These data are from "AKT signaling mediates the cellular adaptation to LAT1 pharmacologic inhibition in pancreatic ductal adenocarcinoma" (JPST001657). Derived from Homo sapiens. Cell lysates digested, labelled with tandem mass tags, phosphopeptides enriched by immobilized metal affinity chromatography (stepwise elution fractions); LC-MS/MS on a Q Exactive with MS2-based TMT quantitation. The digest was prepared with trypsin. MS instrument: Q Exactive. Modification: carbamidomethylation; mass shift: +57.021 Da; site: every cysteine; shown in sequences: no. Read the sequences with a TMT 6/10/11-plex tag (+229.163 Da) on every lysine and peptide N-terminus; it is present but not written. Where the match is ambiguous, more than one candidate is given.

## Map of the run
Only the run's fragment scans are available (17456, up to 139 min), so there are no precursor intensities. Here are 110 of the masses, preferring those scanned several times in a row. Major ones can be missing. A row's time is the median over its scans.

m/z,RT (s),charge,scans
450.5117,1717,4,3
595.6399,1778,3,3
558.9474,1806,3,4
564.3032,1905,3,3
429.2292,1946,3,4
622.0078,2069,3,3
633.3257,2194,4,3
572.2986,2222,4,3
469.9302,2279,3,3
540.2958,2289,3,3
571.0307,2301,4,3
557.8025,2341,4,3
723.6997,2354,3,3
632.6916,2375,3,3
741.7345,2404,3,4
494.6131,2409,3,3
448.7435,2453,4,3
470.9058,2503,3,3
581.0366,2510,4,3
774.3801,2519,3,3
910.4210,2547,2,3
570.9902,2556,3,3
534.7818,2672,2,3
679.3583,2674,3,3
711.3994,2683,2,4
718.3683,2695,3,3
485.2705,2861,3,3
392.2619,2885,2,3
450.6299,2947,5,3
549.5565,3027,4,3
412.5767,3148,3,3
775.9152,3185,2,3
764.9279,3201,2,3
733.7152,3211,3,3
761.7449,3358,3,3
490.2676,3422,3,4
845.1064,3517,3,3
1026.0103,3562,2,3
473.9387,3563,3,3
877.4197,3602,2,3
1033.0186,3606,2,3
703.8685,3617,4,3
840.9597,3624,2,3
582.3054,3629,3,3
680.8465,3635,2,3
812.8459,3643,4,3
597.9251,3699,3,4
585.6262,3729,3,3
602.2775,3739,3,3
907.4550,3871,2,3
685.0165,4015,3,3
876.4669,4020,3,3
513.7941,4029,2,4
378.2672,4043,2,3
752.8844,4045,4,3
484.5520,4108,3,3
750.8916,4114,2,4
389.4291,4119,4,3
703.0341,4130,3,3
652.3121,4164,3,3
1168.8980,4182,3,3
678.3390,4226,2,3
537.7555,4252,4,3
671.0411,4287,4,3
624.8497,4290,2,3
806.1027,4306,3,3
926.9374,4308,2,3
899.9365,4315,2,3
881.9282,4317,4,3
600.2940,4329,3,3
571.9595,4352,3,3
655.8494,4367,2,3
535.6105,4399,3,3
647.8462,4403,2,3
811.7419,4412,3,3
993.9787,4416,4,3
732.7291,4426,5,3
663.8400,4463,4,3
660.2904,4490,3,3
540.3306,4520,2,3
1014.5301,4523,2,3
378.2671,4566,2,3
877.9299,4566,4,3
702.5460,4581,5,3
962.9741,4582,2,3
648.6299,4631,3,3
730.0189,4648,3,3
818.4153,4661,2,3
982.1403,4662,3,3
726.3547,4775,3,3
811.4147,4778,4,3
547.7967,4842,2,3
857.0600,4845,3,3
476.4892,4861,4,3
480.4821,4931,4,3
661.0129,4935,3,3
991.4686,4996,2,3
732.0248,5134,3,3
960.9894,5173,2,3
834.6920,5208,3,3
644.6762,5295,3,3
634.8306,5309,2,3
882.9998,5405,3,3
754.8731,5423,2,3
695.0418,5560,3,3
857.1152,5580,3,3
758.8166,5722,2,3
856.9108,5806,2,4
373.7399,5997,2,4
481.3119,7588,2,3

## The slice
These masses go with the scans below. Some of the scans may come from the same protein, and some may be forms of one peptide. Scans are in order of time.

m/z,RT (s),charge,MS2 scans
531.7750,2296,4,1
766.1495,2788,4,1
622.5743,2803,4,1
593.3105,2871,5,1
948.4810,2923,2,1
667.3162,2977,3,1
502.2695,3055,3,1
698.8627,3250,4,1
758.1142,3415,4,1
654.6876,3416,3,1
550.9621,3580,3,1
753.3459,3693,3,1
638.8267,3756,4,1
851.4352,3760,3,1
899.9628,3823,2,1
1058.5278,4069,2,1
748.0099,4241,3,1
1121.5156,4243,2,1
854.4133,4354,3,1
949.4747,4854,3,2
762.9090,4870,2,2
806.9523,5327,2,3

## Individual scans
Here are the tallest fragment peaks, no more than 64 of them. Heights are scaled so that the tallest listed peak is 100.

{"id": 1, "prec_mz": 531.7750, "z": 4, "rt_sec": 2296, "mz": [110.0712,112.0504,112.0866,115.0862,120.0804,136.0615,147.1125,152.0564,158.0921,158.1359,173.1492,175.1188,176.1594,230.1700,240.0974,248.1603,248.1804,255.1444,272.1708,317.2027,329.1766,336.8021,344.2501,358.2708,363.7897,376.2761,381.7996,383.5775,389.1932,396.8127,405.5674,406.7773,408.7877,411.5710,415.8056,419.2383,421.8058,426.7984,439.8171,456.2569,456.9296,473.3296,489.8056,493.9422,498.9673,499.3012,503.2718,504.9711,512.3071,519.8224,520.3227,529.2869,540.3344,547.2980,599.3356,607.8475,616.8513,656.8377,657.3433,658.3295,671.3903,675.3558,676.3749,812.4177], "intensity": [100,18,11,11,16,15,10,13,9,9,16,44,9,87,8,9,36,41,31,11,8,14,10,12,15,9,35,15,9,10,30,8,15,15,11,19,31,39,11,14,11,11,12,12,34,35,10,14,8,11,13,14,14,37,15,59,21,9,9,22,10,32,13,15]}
Identified fragments:
175.1188 → y1 +R
272.1708 → y2 +P
419.2383 → y3 +F
547.2980 → y4 +Q
675.3558 → y5 +Q
812.4177 → y6 +H
656.8377 → b7 2+
158.0921 → y1-NH3
255.1444 → y2-NH3
529.2869 → y4-H2O
658.3295 → y5-NH3
406.7773 → b3-H3PO4 2+
607.8475 → b7-H3PO4 2+
676.3749 → b8-H3PO4 2+
358.2708 → a1
110.0712 → immonium H
112.0866 → immonium R-NH3
120.0804 → immonium F
230.1700 → tag ion
657.3433 → b7 2+ M+1
Likeliest peptide: RKS(+79.97)GETDHQQFPR
Match probability: 0.85
Competing matches: RKSGET(+79.97)DHQQFPR 0.15
From: Ankyrin repeat domain-containing protein 26 (ANKRD26, Q9UPS8)

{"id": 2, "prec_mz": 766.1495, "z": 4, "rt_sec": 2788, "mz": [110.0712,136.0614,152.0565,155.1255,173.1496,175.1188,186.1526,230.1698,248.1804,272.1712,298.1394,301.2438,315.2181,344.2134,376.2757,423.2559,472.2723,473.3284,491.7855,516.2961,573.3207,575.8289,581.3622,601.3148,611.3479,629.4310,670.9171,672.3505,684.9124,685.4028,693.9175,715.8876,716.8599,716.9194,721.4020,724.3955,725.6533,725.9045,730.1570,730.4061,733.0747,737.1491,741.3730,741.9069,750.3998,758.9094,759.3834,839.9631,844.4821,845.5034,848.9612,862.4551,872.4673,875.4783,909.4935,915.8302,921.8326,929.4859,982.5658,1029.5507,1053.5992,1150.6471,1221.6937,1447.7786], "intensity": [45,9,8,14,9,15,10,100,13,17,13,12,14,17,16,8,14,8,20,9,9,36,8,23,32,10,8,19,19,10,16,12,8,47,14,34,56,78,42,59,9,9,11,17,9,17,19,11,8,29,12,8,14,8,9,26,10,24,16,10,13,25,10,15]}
Identified fragments:
175.1188 → y1 +R
272.1712 → y2 +P
629.4310 → y3 +K
315.2181 → y3 2+
845.5034 → y5 +SE
423.2559 → y5 2+
982.5658 → y6 +H
491.7855 → y6 2+
1053.5992 → y7 +A
1150.6471 → y8 +P
575.8289 → y8 2+
1221.6937 → y9 +A
611.3479 → y9 2+
1447.7786 → y11 +PE
724.3955 → y11 2+
344.2134 → b1 +N
472.2723 → b2 +Q
601.3148 → b3 +E
672.3505 → b4 +A
759.3834 → b5 +S
872.4673 → b6 +L
929.4859 → b7 +G
715.8876 → y11-NH3 2+
741.3730 → b5-H2O
758.9094 → b10-H3PO4 2+
573.3207 → a3
298.1394 → internal PEA
110.0712 → immonium H
230.1698 → tag ion
Likeliest peptide: NQEASLGM(+15.99)KT(+79.97)PEAPAHSEKPR
Match probability: 0.99
Competing matches: -
From: SPATS2-like protein (SPATS2L, Q9NUQ6)

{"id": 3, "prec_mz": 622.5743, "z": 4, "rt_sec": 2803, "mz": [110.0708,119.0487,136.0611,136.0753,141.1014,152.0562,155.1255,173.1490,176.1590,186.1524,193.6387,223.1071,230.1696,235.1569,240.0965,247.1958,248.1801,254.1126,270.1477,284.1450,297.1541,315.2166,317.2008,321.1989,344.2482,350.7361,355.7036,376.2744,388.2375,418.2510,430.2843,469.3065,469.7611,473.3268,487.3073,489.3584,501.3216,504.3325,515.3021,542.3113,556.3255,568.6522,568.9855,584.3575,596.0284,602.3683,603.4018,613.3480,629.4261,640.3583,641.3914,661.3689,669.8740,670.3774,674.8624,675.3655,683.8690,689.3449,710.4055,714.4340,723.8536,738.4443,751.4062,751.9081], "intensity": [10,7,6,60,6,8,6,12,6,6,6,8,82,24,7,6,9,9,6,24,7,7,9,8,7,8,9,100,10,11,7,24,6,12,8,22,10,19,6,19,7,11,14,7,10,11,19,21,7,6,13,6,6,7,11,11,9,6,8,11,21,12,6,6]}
Identified fragments:
376.2744 → y1 +K
489.3584 → y2 +I
603.4018 → y3 +N
193.6387 → b1 2+ +R
284.1450 → b2 2+ +T(+79.97)
689.3449 → b10 2+
714.4340 → y4-NH3
469.3065 → b2-H3PO4
235.1569 → b2-H3PO4 2+
640.3583 → b10-H3PO4 2+
683.8690 → b11-H3PO4 2+
723.8536 → b11-H2O 2+
136.0753 → immonium Y
230.1696 → tag ion
Likeliest peptide: RT(+79.97)PGRPTSSQSYEQNIK
Match probability: 0.60
Competing matches: RTPGRPTS(+79.97)SQSYEQNIK 0.10; RTPGRPTSS(+79.97)QSYEQNIK 0.10; RTPGRPT(+79.97)SSQSYEQNIK 0.05
From: Eukaryotic translation initiation factor 4E type 2 (EIF4E2, O60573)

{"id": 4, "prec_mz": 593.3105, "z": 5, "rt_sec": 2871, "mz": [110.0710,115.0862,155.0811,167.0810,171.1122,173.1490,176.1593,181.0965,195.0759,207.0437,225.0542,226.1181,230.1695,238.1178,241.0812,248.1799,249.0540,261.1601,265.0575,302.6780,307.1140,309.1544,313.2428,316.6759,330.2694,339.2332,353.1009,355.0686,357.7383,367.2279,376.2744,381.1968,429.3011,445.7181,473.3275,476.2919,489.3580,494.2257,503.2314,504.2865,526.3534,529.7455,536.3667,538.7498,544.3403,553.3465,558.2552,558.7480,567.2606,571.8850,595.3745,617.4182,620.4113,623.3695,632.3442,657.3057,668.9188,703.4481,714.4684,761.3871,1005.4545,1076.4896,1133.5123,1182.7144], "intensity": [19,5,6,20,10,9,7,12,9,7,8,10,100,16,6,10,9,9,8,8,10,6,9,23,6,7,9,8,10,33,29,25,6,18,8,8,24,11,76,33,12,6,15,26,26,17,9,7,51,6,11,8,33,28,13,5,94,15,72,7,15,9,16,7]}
Identified fragments:
376.2744 → y1 +K
489.3580 → y2 +L
617.4182 → y3 +Q
714.4684 → y4 +P
357.7383 → y4 2+
536.3667 → y5 2+ +K
571.8850 → y6 2+ +A
620.4113 → y7 2+ +P
367.2279 → b1 +H
504.2865 → b2 +H
632.3442 → b3 +Q
316.6759 → b3 2+
761.3871 → b4 +E
381.1968 → b4 2+
445.7181 → b5 2+ +E
1005.4545 → b6 +D
503.2314 → b6 2+
1076.4896 → b7 +A
538.7498 → b7 2+
1133.5123 → b8 +G
567.2606 → b8 2+
703.4481 → y9-H3PO4 2+
494.2257 → b6-H2O 2+
529.7455 → b7-H2O 2+
558.2552 → b8-H2O 2+
558.7480 → b8-NH3 2+
657.3057 → b10-H2O 2+
339.2332 → a1
476.2919 → a2
155.0811 → internal GP
226.1181 → internal QP
265.0575 → internal PS(+79.97)
429.3011 → internal AK
526.3534 → internal PAK
110.0710 → immonium H
230.1695 → tag ion
Likeliest peptide: HHQEEDAGPTQPS(+79.97)PAKPQLK
Match probability: 0.70
Competing matches: HHQEEDAGPT(+79.97)QPSPAKPQLK 0.20
From: INO80 complex subunit B (INO80B, Q9C086)

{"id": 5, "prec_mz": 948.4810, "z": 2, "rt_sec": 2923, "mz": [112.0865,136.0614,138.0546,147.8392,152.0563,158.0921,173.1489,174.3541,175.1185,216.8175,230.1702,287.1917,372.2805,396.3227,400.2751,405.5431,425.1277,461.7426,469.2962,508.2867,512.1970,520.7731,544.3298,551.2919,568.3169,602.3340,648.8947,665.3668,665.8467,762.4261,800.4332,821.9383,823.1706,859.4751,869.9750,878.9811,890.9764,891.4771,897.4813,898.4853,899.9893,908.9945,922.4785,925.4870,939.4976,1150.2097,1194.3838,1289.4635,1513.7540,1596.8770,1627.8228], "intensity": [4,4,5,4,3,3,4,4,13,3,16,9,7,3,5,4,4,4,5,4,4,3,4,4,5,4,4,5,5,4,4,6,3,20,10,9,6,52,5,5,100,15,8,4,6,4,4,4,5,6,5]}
Identified fragments:
175.1185 → y1 +R
568.3169 → y5
665.3668 → y6 +P
762.4261 → y7 +P
859.4751 → y8 +P
508.2867 → y9 2+ +R
287.1917 → b1 +G
400.2751 → b2 +L
158.0921 → y1-NH3
551.2919 → y5-NH3
469.2962 → b3-H3PO4
939.4976 → b7-H3PO4
372.2805 → a2
112.0865 → immonium R-NH3
230.1702 → tag ion
Likeliest peptide: GLS(+79.97)GPCRPPPPPQAR
Match probability: 0.99
Competing matches: -
From: Serine/threonine-protein kinase 17A (STK17A, Q9UEE5)

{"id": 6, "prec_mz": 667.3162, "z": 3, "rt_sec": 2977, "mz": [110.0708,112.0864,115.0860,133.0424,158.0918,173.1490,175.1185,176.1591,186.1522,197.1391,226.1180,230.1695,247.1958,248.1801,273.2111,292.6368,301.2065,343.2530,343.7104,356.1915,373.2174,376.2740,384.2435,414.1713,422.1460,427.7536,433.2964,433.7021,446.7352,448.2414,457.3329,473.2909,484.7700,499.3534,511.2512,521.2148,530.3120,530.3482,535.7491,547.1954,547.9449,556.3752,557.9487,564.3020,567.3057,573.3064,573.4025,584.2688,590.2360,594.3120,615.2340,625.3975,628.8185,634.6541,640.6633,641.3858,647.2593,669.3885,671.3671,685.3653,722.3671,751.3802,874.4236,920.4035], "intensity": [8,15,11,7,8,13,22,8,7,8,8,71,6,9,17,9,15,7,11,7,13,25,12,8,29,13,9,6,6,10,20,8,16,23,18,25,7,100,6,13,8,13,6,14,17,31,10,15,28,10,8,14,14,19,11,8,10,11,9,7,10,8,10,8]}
Identified fragments:
175.1185 → y1 +R
373.2174 → y3 +PT
920.4035 → y7
473.2909 → b3 +GSV
530.3120 → b4 +G
343.7104 → b5 2+ +R
158.0918 → y1-NH3
356.1915 → y3-NH3
669.3885 → b5-NH3
427.7536 → b7-H3PO4 2+
628.8185 → b10-H3PO4 2+
685.3653 → b11-H3PO4 2+
634.6541 → parent-H3PO4 3+
112.0864 → immonium R-NH3
133.0424 → immonium C(cam)
230.1695 → tag ion
Likeliest peptide: GSVGRVS(+79.97)QCNLCPTR
Match probability: 0.99
Competing matches: -
From: SPATS2-like protein (SPATS2L, Q9NUQ6)

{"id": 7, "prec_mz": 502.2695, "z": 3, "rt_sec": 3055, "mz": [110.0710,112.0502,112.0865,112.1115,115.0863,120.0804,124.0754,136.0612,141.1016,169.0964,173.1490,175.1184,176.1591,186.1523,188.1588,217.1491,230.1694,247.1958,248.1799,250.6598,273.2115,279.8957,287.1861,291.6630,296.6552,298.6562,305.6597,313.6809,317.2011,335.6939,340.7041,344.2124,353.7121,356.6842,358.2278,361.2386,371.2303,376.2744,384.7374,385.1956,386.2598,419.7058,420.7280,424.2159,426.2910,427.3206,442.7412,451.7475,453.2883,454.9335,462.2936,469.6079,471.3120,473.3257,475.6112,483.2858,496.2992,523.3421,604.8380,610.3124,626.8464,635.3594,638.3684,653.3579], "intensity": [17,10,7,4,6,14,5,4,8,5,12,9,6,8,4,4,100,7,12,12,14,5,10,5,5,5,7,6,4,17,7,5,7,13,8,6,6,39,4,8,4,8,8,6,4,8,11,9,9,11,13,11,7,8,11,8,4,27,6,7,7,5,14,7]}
Identified fragments:
376.2744 → y1 +K
523.3421 → y2 +F
638.3684 → y3 +D
344.2124 → b1 +N
250.6598 → b2 2+ +R
483.2858 → b2-NH3
335.6939 → b4-H3PO4 2+
442.7412 → b6-H3PO4 2+
469.6079 → parent-H3PO4 3+
112.0865 → immonium R-NH3
120.0804 → immonium F
230.1694 → tag ion
Likeliest peptide: NRTS(+79.97)VDFK
Match probability: 0.70
Competing matches: NRT(+79.97)SVDFK 0.25
From: Cytosolic purine 5'-nucleotidase (NT5C2, P49902)

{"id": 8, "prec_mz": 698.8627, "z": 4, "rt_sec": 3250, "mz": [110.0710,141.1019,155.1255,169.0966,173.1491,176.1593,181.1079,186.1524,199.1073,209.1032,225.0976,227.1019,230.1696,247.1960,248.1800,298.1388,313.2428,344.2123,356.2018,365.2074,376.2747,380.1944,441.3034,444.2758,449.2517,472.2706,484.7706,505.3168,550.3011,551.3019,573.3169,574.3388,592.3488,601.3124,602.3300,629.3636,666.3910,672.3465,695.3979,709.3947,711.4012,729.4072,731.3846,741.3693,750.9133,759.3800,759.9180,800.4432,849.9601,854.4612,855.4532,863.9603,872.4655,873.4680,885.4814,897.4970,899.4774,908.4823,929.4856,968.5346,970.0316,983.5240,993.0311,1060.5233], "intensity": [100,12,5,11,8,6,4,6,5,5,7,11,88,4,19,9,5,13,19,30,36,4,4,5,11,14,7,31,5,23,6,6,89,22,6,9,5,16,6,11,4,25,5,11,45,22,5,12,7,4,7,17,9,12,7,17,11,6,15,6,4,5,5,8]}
Compared with scan 2, the neutral mass is about 269.15 Da lighter. Recurring here: that scan's b1, b2, b3, b4, b5, b6 and b7.
Identified fragments:
376.2747 → y1 +K
505.3168 → y2 +E
592.3488 → y3 +S
729.4072 → y4 +H
365.2074 → y4 2+
800.4432 → y5 +A
897.4970 → y6 +P
449.2517 → y6 2+
968.5346 → y7 +A
484.7706 → y7 2+
344.2123 → b1 +N
472.2706 → b2 +Q
601.3124 → b3 +E
672.3465 → b4 +A
759.3800 → b5 +S
872.4655 → b6 +L
929.4856 → b7 +G
1060.5233 → b8 +M
709.3947 → b9 2+ +K
574.3388 → y3-H2O
711.4012 → y4-H2O
356.2018 → y4-H2O 2+
741.3693 → b5-H2O
854.4612 → b6-H2O
750.9133 → b10-H3PO4 2+
863.9603 → b12-H3PO4 2+
899.4774 → b13-H3PO4 2+
983.5240 → b15-H3PO4 2+
444.2758 → a2
573.3169 → a3
731.3846 → a5
141.1019 → internal AP-CO
169.0966 → internal AP
181.1079 → internal AH-CO
199.1073 → internal PE-CO
209.1032 → internal AH
225.0976 → internal HS
227.1019 → internal PE
298.1388 → internal PEA
110.0710 → immonium H
230.1696 → tag ion
Likeliest peptide: NQEASLGMKT(+79.97)PEAPAHSEK
Match probability: 0.99
Competing matches: -
From: SPATS2-like protein (SPATS2L, Q9NUQ6)

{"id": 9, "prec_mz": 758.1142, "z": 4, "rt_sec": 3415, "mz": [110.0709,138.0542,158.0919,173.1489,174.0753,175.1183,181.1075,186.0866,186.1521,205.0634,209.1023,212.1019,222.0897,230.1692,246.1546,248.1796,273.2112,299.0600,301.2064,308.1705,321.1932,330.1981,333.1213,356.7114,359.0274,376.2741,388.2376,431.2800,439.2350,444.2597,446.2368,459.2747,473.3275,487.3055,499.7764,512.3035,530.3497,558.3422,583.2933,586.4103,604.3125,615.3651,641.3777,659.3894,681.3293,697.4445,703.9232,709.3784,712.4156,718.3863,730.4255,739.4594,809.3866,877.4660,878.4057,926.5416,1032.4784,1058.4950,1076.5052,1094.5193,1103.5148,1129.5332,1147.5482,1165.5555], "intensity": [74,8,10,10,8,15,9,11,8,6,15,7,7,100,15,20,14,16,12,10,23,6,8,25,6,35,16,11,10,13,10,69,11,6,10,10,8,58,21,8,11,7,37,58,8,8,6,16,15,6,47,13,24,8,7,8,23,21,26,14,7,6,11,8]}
Identified fragments:
175.1183 → y1 +R
246.1546 → y2 +A
446.2368 → y4 +AE
583.2933 → y5 +H
809.3866 → y7 +PE
1094.5193 → y10 +PTS
1165.5555 → y11 +A
301.2064 → b1 +A
388.2376 → b2 +S
459.2747 → b3 +A
558.3422 → b4 +V
659.3894 → b5 +T
730.4255 → b6 +A
877.4660 → b7 +M(+15.99)
158.0919 → y1-NH3
878.4057 → y8-H2O
1076.5052 → y10-H2O
1147.5482 → y11-H2O
641.3777 → b5-H2O
712.4156 → b6-H2O
1058.4950 → b19-H2O 2+
273.2112 → a1
431.2800 → a3
530.3497 → a4
181.1075 → internal HA-CO
186.0866 → internal GQ
205.0634 → internal M(+15.99)G
209.1023 → internal HA
308.1705 → internal GLH
333.1213 → internal M(+15.99)GQ
110.0709 → immonium H
230.1692 → tag ion
Likeliest peptide: ASAVTAM(+15.99)GQLS(+79.97)SQGLHAPTSPEHAEAR
Match probability: 0.40
Competing matches: ASAVTAM(+15.99)GQLSS(+79.97)QGLHAPTSPEHAEAR 0.35; ASAVTAM(+15.99)GQLSSQGLHAPTS(+79.97)PEHAEAR 0.25
From: Integrator complex assembly factor BRAT1 (BRAT1, Q6PJG6)

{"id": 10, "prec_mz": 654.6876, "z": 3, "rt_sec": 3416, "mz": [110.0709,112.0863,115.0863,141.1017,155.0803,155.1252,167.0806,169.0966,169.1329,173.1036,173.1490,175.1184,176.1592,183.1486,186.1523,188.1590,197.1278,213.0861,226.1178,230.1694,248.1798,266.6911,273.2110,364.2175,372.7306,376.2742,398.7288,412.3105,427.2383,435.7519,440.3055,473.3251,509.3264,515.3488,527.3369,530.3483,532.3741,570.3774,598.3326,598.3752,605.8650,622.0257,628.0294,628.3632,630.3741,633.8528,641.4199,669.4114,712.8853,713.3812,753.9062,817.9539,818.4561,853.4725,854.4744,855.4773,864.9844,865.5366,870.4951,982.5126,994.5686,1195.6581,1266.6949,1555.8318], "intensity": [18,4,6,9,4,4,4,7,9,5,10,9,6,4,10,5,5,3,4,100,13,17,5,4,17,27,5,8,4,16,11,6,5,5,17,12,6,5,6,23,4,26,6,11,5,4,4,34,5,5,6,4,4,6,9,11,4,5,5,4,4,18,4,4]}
Identified fragments:
376.2742 → y1 +K
532.3741 → y2 +R
266.6911 → y2 2+
372.7306 → y4 2+ +PD
440.3055 → b2 +PL
527.3369 → b3 +S
598.3752 → b4 +A
669.4114 → b5 +A
865.5366 → b7 +PV
994.5686 → b8 +E
515.3488 → y2-NH3
630.3741 → y3-NH3
364.2175 → y4-NH3 2+
870.4951 → y6-H3PO4
435.7519 → y6-H3PO4 2+
1195.6581 → y9-H3PO4
598.3326 → y9-H3PO4 2+
1266.6949 → y10-H3PO4
633.8528 → y10-H3PO4 2+
712.8853 → y12-H3PO4 2+
509.3264 → b3-H2O
412.3105 → a2
570.3774 → a4
641.4199 → a5
622.0257 → parent-H3PO4 3+
141.1017 → internal AP-CO
169.0966 → internal AP
169.1329 → internal PV-CO
197.1278 → internal PV
213.0861 → internal PD
112.0863 → immonium R-NH3
230.1694 → tag ion
713.3812 → y12-H3PO4 2+ M+1
Likeliest peptide: PLSAAPVEGS(+79.97)PDRK
Match probability: 0.99
Competing matches: -
From: Rab11 family-interacting protein 5 (RAB11FIP5, Q9BXF6)

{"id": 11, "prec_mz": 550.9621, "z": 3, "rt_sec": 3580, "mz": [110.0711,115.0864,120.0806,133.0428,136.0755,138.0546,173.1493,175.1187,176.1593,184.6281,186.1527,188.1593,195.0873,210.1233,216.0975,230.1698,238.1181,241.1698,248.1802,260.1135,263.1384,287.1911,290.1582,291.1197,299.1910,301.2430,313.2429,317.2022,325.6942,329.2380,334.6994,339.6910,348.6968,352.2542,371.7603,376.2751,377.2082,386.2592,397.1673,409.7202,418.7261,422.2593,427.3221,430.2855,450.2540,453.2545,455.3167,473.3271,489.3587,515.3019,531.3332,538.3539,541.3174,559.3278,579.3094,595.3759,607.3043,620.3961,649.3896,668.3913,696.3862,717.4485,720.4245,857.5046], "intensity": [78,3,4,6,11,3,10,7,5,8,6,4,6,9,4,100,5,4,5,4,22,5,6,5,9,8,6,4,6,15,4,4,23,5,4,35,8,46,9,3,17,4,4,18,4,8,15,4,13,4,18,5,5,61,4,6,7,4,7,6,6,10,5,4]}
Identified fragments: none made
Likeliest peptide: no peptide assigned

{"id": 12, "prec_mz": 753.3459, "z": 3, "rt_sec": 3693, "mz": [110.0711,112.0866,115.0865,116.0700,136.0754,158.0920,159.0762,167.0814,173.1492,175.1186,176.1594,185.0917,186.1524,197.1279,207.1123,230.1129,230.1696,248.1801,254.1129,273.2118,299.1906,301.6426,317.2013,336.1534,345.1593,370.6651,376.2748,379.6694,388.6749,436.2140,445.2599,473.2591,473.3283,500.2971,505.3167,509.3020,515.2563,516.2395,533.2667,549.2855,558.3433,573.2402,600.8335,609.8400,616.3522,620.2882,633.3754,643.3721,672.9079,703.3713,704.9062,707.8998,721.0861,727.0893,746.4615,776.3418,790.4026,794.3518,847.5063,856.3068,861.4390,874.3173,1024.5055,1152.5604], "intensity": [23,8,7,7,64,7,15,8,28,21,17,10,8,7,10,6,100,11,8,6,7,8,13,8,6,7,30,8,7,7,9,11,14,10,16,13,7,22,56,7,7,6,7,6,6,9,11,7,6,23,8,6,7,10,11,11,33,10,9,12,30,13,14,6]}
Identified fragments:
175.1186 → y1 +R
436.2140 → y4 +SSS
533.2667 → y5 +P
703.3713 → y7 +GI
790.4026 → y8 +S
861.4390 → y9 +A
1024.5055 → y10 +Y
1152.5604 → y12 +GA
317.2013 → b1 +S
158.0920 → y1-NH3
515.2563 → y5-H2O
516.2395 → y5-NH3
473.2591 → b3-H3PO4
620.2882 → b4-H3PO4
794.3518 → b6-H3PO4
874.3173 → b6-H2O
230.1129 → internal TGA
112.0866 → immonium R-NH3
136.0754 → immonium Y
230.1696 → tag ion
Likeliest peptide: SSS(+79.97)M(+15.99)SSLTGAYASGIPSSSR
Match probability: 0.45
Competing matches: SS(+79.97)SM(+15.99)SSLTGAYASGIPSSSR 0.30; SSSM(+15.99)S(+79.97)SLTGAYASGIPSSSR 0.10; SSSM(+15.99)SS(+79.97)LTGAYASGIPSSSR 0.05
From: Nuclear envelope pore membrane protein POM 121 (POM121, Q96HA1)

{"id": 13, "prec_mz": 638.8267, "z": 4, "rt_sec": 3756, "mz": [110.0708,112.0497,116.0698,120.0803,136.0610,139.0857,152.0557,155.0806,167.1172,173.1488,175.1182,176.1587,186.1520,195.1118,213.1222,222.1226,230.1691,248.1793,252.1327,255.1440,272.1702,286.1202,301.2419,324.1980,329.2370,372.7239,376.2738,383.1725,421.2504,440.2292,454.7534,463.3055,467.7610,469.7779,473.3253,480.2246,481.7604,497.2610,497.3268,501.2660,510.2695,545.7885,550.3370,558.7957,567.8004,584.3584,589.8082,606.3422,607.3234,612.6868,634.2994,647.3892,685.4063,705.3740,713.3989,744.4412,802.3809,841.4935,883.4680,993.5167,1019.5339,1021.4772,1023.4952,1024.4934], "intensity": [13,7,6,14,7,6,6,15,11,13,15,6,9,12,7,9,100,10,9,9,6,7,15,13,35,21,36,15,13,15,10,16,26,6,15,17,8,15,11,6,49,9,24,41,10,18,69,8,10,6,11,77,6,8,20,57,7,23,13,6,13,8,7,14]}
Identified fragments:
376.2738 → y1 +K
463.3055 → y2 +S
550.3370 → y3 +S
647.3892 → y4 +P
324.1980 → y4 2+
744.4412 → y5 +P
372.7239 → y5 2+
841.4935 → y6 +P
421.2504 → y6 2+
469.7779 → y7 2+ +P
329.2370 → b1 +V
497.3268 → b3 +PA
584.3584 → b4 +S
713.3989 → b5 +E
883.4680 → b7-H3PO4
301.2419 → a1
685.4063 → a5
252.1327 → internal PGP
286.1202 → internal PMG
383.1725 → internal PPMG
480.2246 → internal PPPMG
230.1691 → tag ion
Likeliest peptide: VPASETS(+79.97)PGPPPMGPPPPSSK
Match probability: 0.70
Competing matches: VPASET(+79.97)SPGPPPMGPPPPSSK 0.25
From: Steroid receptor RNA activator 1 (SRA1, Q9HD15)

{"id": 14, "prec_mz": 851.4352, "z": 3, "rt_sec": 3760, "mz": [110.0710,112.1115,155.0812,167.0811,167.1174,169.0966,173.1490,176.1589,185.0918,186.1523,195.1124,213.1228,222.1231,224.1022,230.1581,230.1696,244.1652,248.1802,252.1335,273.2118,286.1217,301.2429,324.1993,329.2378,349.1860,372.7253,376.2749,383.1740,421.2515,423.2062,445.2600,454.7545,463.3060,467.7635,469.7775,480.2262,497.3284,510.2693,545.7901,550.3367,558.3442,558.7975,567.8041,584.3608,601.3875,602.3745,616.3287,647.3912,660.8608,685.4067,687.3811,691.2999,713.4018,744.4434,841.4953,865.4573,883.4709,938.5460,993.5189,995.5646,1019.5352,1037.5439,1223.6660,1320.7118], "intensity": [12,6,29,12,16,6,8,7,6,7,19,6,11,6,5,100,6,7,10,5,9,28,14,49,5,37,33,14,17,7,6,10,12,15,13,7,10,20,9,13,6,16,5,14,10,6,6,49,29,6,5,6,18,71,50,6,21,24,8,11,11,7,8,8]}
Identified fragments:
376.2749 → y1 +K
463.3060 → y2 +S
550.3367 → y3 +S
647.3912 → y4 +P
324.1993 → y4 2+
744.4434 → y5 +P
372.7253 → y5 2+
841.4953 → y6 +P
421.2515 → y6 2+
938.5460 → y7 +P
469.7775 → y7 2+
995.5646 → y8 +G
1223.6660 → y10 +PM
1320.7118 → y11 +P
660.8608 → y11 2+
329.2378 → b1 +V
497.3284 → b3 +PA
584.3608 → b4 +S
713.4018 → b5 +E
883.4709 → b7-H3PO4
1037.5439 → b9-H3PO4
301.2429 → a1
685.4067 → a5
155.0812 → internal PG
167.0811 → internal PS-H2O
167.1174 → internal PP-CO
169.0966 → internal PA
185.0918 → internal PS
195.1124 → internal PP
252.1335 → internal PGP
286.1217 → internal PMG
349.1860 → internal PGPP
383.1740 → internal PPMG
423.2062 → internal PPPM
480.2262 → internal PPPMG
230.1696 → tag ion
Likeliest peptide: VPASETS(+79.97)PGPPPMGPPPPSSK
Match probability: 0.70
Competing matches: VPASET(+79.97)SPGPPPMGPPPPSSK 0.30
From: Steroid receptor RNA activator 1 (SRA1, Q9HD15)

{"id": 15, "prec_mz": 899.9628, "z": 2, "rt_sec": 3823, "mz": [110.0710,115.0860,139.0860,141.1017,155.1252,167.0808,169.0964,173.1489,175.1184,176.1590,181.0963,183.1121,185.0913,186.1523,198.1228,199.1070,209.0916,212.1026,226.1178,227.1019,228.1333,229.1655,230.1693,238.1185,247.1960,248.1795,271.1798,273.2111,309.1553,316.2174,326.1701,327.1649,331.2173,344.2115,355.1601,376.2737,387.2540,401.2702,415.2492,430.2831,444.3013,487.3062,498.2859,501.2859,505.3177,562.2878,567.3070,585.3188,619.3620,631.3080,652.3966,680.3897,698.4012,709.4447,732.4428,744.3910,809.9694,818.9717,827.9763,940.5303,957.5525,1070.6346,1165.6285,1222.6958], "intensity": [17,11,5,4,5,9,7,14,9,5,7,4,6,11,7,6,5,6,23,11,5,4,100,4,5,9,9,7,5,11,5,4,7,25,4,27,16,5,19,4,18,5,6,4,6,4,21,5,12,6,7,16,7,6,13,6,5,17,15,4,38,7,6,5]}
Identified fragments:
376.2737 → y1 +K
505.3177 → y2 +E
619.3620 → y3 +N
732.4428 → y4 +L
957.5525 → y6 +PQ
1070.6346 → y7 +L
344.2115 → b1 +N
415.2492 → b2 +A
562.2878 → b3 +M(+15.99)
487.3062 → y2-H2O
940.5303 → y6-NH3
498.2859 → b3-CH4SO
631.3080 → b4-H3PO4
744.3910 → b5-H3PO4
316.2174 → a1
387.2540 → a2
230.1693 → tag ion
Likeliest peptide: NAM(+15.99)S(+79.97)LPQLNEK
Match probability: 0.99
Competing matches: -
From: Cdc42 effector protein 4 (CDC42EP4, Q9H3Q1)

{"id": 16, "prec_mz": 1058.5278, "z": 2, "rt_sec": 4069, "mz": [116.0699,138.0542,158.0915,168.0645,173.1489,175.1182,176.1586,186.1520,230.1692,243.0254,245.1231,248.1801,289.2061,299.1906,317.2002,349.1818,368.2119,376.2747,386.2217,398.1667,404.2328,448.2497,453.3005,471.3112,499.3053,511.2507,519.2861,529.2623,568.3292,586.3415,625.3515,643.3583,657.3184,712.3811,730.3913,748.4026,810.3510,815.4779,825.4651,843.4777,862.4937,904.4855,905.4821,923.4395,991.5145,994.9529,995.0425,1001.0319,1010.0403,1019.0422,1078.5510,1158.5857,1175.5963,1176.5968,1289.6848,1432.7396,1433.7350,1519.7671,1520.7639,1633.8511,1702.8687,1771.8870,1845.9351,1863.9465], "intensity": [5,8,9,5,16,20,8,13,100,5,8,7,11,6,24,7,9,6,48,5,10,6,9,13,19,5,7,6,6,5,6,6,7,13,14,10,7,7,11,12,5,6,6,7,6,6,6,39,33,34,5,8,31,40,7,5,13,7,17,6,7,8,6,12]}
Identified fragments:
175.1182 → y1 +R
349.1818 → y3 +SS
448.2497 → y4 +V
519.2861 → y5 +A
904.4855 → y9
991.5145 → y10 +S
1078.5510 → y11 +S
1175.5963 → y12 +P
1432.7396 → y15 +GSL
1519.7671 → y16 +S
317.2002 → b1 +S
158.0915 → y1-NH3
245.1231 → y2-NH3
386.2217 → b2-H3PO4
499.3053 → b3-H3PO4
586.3415 → b4-H3PO4
643.3583 → b5-H3PO4
730.3913 → b6-H3PO4
810.3510 → b6-H2O
843.4777 → b7-H3PO4
923.4395 → b7-H2O
289.2061 → a1
529.2623 → internal PSSGSL
230.1692 → tag ion
905.4821 → y9 M+1
1176.5968 → y12 M+1
Likeliest peptide: SS(+79.97)ISGSLPSSGSLQAVSSR
Match probability: 0.80
Competing matches: SSIS(+79.97)GSLPSSGSLQAVSSR 0.15
From: Rab11 family-interacting protein 5 (RAB11FIP5, Q9BXF6)

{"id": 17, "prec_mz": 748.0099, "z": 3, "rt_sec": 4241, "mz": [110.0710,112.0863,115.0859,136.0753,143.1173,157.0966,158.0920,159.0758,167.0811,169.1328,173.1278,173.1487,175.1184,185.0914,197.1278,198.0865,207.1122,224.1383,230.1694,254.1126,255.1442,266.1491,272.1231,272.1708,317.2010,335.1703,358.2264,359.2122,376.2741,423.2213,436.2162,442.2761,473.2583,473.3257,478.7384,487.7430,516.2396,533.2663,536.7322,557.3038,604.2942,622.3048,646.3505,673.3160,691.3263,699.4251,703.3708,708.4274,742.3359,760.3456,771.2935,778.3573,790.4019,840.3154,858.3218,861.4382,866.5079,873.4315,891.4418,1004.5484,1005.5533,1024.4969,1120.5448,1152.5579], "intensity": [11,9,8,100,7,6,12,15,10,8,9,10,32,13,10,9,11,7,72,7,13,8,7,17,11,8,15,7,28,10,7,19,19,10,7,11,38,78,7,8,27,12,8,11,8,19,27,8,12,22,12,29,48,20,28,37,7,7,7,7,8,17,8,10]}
Identified fragments:
175.1184 → y1 +R
436.2162 → y4 +SSS
533.2663 → y5 +P
646.3505 → y6 +I
703.3708 → y7 +G
790.4019 → y8 +S
861.4382 → y9 +A
1024.4969 → y10 +Y
1152.5579 → y12 +GA
317.2010 → b1 +S
622.3048 → b4 +SSM
158.0920 → y1-NH3
516.2396 → y5-NH3
473.2583 → b3-H2O
604.2942 → b4-H2O
691.3263 → b5-H3PO4
771.2935 → b5-H2O
778.3573 → b6-H3PO4
858.3218 → b6-H2O
891.4418 → b7-H3PO4
1120.5448 → b10-H3PO4
742.3359 → parent-NH3 3+
157.0966 → internal PS-CO
159.0758 → internal TG
167.0811 → internal PS-H2O
185.0914 → internal PS
254.1126 → internal PSS-H2O
272.1231 → internal PSS
112.0863 → immonium R-NH3
136.0753 → immonium Y
230.1694 → tag ion
Likeliest peptide: SSSMS(+79.97)SLTGAYASGIPSSSR
Match probability: 0.40
Competing matches: SSS(+79.97)MSSLTGAYASGIPSSSR 0.20; SS(+79.97)SMSSLTGAYASGIPSSSR 0.15; SSSMSS(+79.97)LTGAYASGIPSSSR 0.10
From: Nuclear envelope pore membrane protein POM 121 (POM121, Q96HA1)

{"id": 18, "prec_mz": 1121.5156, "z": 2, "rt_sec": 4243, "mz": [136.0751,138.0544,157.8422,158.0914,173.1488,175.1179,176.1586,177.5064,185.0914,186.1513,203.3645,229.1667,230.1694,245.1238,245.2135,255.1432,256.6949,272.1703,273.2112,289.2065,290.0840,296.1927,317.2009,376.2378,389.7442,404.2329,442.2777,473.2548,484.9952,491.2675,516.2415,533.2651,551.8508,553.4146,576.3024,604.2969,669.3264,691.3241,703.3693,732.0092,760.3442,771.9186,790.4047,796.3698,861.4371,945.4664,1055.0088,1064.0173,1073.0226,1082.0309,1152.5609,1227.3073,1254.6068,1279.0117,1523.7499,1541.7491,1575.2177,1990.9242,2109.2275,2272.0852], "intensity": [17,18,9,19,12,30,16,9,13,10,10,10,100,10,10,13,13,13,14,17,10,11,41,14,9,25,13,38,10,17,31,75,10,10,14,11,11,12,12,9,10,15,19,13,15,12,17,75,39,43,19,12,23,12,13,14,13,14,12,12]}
Identified fragments:
175.1179 → y1 +R
533.2651 → y5
703.3693 → y7 +GI
790.4047 → y8 +S
861.4371 → y9 +A
1152.5609 → y12 +GAY
317.2009 → b1 +S
404.2329 → b2 +S
491.2675 → b3 +S
796.3698 → b6 +MSS
158.0914 → y1-NH3
245.1238 → y2-NH3
516.2415 → y5-NH3
473.2548 → b3-H2O
604.2969 → b4-H2O
691.3241 → b5-H2O
289.2065 → a1
376.2378 → a2
136.0751 → immonium Y
230.1694 → tag ion
Likeliest peptide: SSSMSSLT(+79.97)GAYASGIPSSSR
Match probability: 0.80
Competing matches: SSSMS(+79.97)SLTGAYASGIPSSSR 0.10; SSSMSS(+79.97)LTGAYASGIPSSSR 0.05
From: Nuclear envelope pore membrane protein POM 121 (POM121, Q96HA1)

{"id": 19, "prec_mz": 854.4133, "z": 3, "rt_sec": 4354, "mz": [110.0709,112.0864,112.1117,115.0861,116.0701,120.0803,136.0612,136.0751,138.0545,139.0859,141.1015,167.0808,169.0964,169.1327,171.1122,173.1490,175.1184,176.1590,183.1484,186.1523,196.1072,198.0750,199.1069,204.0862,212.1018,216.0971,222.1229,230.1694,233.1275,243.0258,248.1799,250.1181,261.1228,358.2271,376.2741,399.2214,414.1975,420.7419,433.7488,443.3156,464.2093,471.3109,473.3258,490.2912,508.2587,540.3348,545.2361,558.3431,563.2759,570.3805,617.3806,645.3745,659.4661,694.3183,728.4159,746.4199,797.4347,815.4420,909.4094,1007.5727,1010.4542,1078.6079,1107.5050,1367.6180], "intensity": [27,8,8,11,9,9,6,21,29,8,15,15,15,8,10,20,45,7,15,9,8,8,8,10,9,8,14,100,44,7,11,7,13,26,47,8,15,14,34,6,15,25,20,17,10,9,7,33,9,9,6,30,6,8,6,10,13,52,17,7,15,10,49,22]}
Identified fragments:
175.1184 → y1 +R
464.2093 → y4 +SSD
563.2759 → y5 +V
694.3183 → y6 +M
909.4094 → y8 +SQ
1010.4542 → y9 +T
1107.5050 → y10 +P
1367.6180 → y12 +PY
358.2271 → b1 +Q
471.3109 → b2 +L
558.3431 → b3 +S
645.3745 → b4 +S
746.4199 → b5 +T
540.3348 → b3-H2O
728.4159 → b5-H2O
815.4420 → b6-H3PO4
443.3156 → a2
617.3806 → a4
414.1975 → internal PTSQ
545.2361 → internal PTSQM
112.0864 → immonium R-NH3
136.0751 → immonium Y
230.1694 → tag ion
Likeliest peptide: QLSSTS(+79.97)PLAPYPTSQMVSSDR
Match probability: 0.95
Competing matches: -
From: CREB-regulated transcription coactivator 3 (CRTC3, Q6UUV7)

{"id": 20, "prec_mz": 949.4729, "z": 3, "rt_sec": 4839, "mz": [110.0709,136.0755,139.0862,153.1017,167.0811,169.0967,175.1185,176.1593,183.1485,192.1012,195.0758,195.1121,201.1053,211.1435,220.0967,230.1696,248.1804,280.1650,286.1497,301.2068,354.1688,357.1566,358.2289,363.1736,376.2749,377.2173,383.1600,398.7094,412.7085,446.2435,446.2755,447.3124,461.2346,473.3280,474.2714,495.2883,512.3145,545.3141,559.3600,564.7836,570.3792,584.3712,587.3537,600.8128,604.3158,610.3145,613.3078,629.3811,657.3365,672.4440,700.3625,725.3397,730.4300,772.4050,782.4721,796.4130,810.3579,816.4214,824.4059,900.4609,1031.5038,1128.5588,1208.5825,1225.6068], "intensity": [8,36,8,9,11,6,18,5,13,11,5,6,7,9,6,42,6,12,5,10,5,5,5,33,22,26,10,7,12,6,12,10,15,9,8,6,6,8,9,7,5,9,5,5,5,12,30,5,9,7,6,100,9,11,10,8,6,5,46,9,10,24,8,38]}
Identified fragments:
175.1185 → y1 +R
772.4050 → y6
900.4609 → y7 +Q
1031.5038 → y8 +M
1128.5588 → y9 +P
564.7836 → y9 2+
1225.6068 → y10 +P
613.3078 → y10 2+
301.2068 → b1 +A
358.2289 → b2 +G
495.2883 → b3 +H
610.3145 → b4 +D
725.3397 → b5 +D
363.1736 → b5 2+
824.4059 → b6 +V
412.7085 → b6 2+
461.2346 → b7 2+ +P
286.1497 → y2-NH3
1208.5825 → y10-NH3
354.1688 → b5-H2O 2+
600.8128 → b10-H3PO4 2+
796.4130 → a6
183.1485 → internal PL-CO
195.1121 → internal PP
211.1435 → internal PL
357.1566 → internal PMQ
110.0709 → immonium H
230.1696 → tag ion
Likeliest peptide: AGHDDVPPLS(+79.97)PLLPPMQNNQIQR
Match probability: 0.90
Competing matches: -
From: Suppressor of cytokine signaling 6 (SOCS6, O14544)

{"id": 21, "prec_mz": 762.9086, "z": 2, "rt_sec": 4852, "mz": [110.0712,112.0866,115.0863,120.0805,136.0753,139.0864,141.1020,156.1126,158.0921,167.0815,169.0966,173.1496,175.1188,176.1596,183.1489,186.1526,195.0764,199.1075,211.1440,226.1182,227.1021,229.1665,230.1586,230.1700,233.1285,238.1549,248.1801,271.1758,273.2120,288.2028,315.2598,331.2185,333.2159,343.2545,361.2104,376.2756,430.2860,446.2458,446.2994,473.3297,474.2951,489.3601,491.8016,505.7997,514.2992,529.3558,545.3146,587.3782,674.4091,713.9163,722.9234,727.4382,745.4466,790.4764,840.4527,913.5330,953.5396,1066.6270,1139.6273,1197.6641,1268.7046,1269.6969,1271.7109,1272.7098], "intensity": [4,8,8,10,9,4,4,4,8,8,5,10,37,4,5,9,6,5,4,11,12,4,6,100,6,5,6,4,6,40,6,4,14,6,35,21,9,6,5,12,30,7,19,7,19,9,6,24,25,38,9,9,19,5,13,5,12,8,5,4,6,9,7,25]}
Identified fragments:
175.1188 → y1 +R
288.2028 → y2 +I
514.2992 → y4 +PE
361.2104 → b1 +M
474.2951 → b2 +L
587.3782 → b3 +I
674.4091 → b4 +S
745.4466 → b5 +A
158.0921 → y1-NH3
271.1758 → y2-NH3
840.4527 → y8-H3PO4
953.5396 → y9-H3PO4
1066.6270 → y10-H3PO4
727.4382 → b5-H2O
913.5330 → b7-H3PO4
1139.6273 → b9-H3PO4
333.2159 → a1
446.2994 → a2
713.9163 → parent-H3PO4 2+
199.1075 → internal PE-CO
227.1021 → internal PE
112.0866 → immonium R-NH3
230.1700 → tag ion
Likeliest peptide: MLISAVS(+79.97)PEIR
Match probability: 0.99
Competing matches: -
From: Transcription factor E2F8 (E2F8, A0AVK6)

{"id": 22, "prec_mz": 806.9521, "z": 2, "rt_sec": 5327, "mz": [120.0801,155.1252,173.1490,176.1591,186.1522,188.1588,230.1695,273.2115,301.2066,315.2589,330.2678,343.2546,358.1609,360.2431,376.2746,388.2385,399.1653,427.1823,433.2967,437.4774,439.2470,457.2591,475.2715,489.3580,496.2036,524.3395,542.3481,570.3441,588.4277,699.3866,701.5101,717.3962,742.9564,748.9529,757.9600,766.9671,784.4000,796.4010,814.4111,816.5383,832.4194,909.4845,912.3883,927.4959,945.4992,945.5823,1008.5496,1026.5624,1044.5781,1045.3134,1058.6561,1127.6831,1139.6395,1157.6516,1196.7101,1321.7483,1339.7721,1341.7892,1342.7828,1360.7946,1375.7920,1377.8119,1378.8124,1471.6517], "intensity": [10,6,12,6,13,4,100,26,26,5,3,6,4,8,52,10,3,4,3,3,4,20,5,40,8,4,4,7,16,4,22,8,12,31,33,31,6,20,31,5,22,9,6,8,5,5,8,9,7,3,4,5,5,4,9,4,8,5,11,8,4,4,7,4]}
Identified fragments:
376.2746 → y1 +K
489.3580 → y2 +L
588.4277 → y3 +V
701.5101 → y4 +L
816.5383 → y5 +D
945.5823 → y6 +E
1058.6561 → y7 +L
301.2066 → b1 +A
388.2385 → b2 +S
912.3883 → b6
1127.6831 → y8-H3PO4
457.2591 → b3-H3PO4
570.3441 → b4-H3PO4
699.3866 → b5-H3PO4
814.4111 → b6-H3PO4
927.4959 → b7-H3PO4
1026.5624 → b8-H3PO4
1139.6395 → b9-H3PO4
273.2115 → a1
360.2431 → a2
757.9600 → parent-H3PO4 2+
358.1609 → internal LED
230.1695 → tag ion
Likeliest peptide: ASS(+79.97)LEDLVLK
Match probability: 0.99
Competing matches: -
From: Superkiller complex protein 2 (SKIC2, Q15477)

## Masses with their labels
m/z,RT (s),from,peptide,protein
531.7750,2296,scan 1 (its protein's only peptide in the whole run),RKS(+79.97)GETDHQQFPR (site uncertain),ANKRD26 (rests on one peptide)
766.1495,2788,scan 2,NQEASLGM(+15.99)KT(+79.97)PEAPAHSEKPR,SPATS2L
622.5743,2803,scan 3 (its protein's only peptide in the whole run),RT(+79.97)PGRPTSSQSYEQNIK (site uncertain),EIF4E2 (rests on one peptide)
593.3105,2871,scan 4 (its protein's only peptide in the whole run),HHQEEDAGPTQPS(+79.97)PAKPQLK (site uncertain),INO80B (rests on one peptide)
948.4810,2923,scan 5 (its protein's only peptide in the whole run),GLS(+79.97)GPCRPPPPPQAR,STK17A (rests on one peptide)
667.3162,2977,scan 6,GSVGRVS(+79.97)QCNLCPTR,SPATS2L
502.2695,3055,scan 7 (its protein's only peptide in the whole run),NRTS(+79.97)VDFK (site uncertain),NT5C2 (rests on one peptide)
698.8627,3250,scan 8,NQEASLGMKT(+79.97)PEAPAHSEK,SPATS2L
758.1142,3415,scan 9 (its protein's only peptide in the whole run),ASAVTAM(+15.99)GQLS(+79.97)SQGLHAPTSPEHAEAR (site uncertain),BRAT1 (rests on one peptide)
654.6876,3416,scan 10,PLSAAPVEGS(+79.97)PDRK,RAB11FIP5
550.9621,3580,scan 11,unassigned,-
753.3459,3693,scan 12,SSS(+79.97)M(+15.99)SSLTGAYASGIPSSSR (site uncertain),POM121
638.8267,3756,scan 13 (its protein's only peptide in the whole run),VPASETS(+79.97)PGPPPMGPPPPSSK (site uncertain),SRA1 (rests on one peptide)
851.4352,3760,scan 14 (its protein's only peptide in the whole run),VPASETS(+79.97)PGPPPMGPPPPSSK (site uncertain),SRA1 (rests on one peptide)
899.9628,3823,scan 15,NAM(+15.99)S(+79.97)LPQLNEK,CDC42EP4
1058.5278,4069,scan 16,SS(+79.97)ISGSLPSSGSLQAVSSR (site uncertain),RAB11FIP5
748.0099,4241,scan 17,SSSMS(+79.97)SLTGAYASGIPSSSR (site uncertain),POM121
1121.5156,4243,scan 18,SSSMSSLT(+79.97)GAYASGIPSSSR (site uncertain),POM121
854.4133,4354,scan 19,QLSSTS(+79.97)PLAPYPTSQMVSSDR,CRTC3
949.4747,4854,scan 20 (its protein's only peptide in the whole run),AGHDDVPPLS(+79.97)PLLPPMQNNQIQR,SOCS6 (rests on one peptide)
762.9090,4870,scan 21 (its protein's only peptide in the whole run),MLISAVS(+79.97)PEIR,E2F8 (rests on one peptide)
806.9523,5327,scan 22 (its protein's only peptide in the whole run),ASS(+79.97)LEDLVLK,SKIC2 (rests on one peptide)

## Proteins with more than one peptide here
- Scans 2, 6 and 8: 3 peptides of SPATS2-like protein (SPATS2L, Q9NUQ6). These scans cover residues 489-509 and 525-539 of its 558 residues.
- Scans 10 and 16: 2 peptides of Rab11 family-interacting protein 5 (RAB11FIP5, Q9BXF6). These scans cover residues 356-374 and 529-542 of its 653 residues.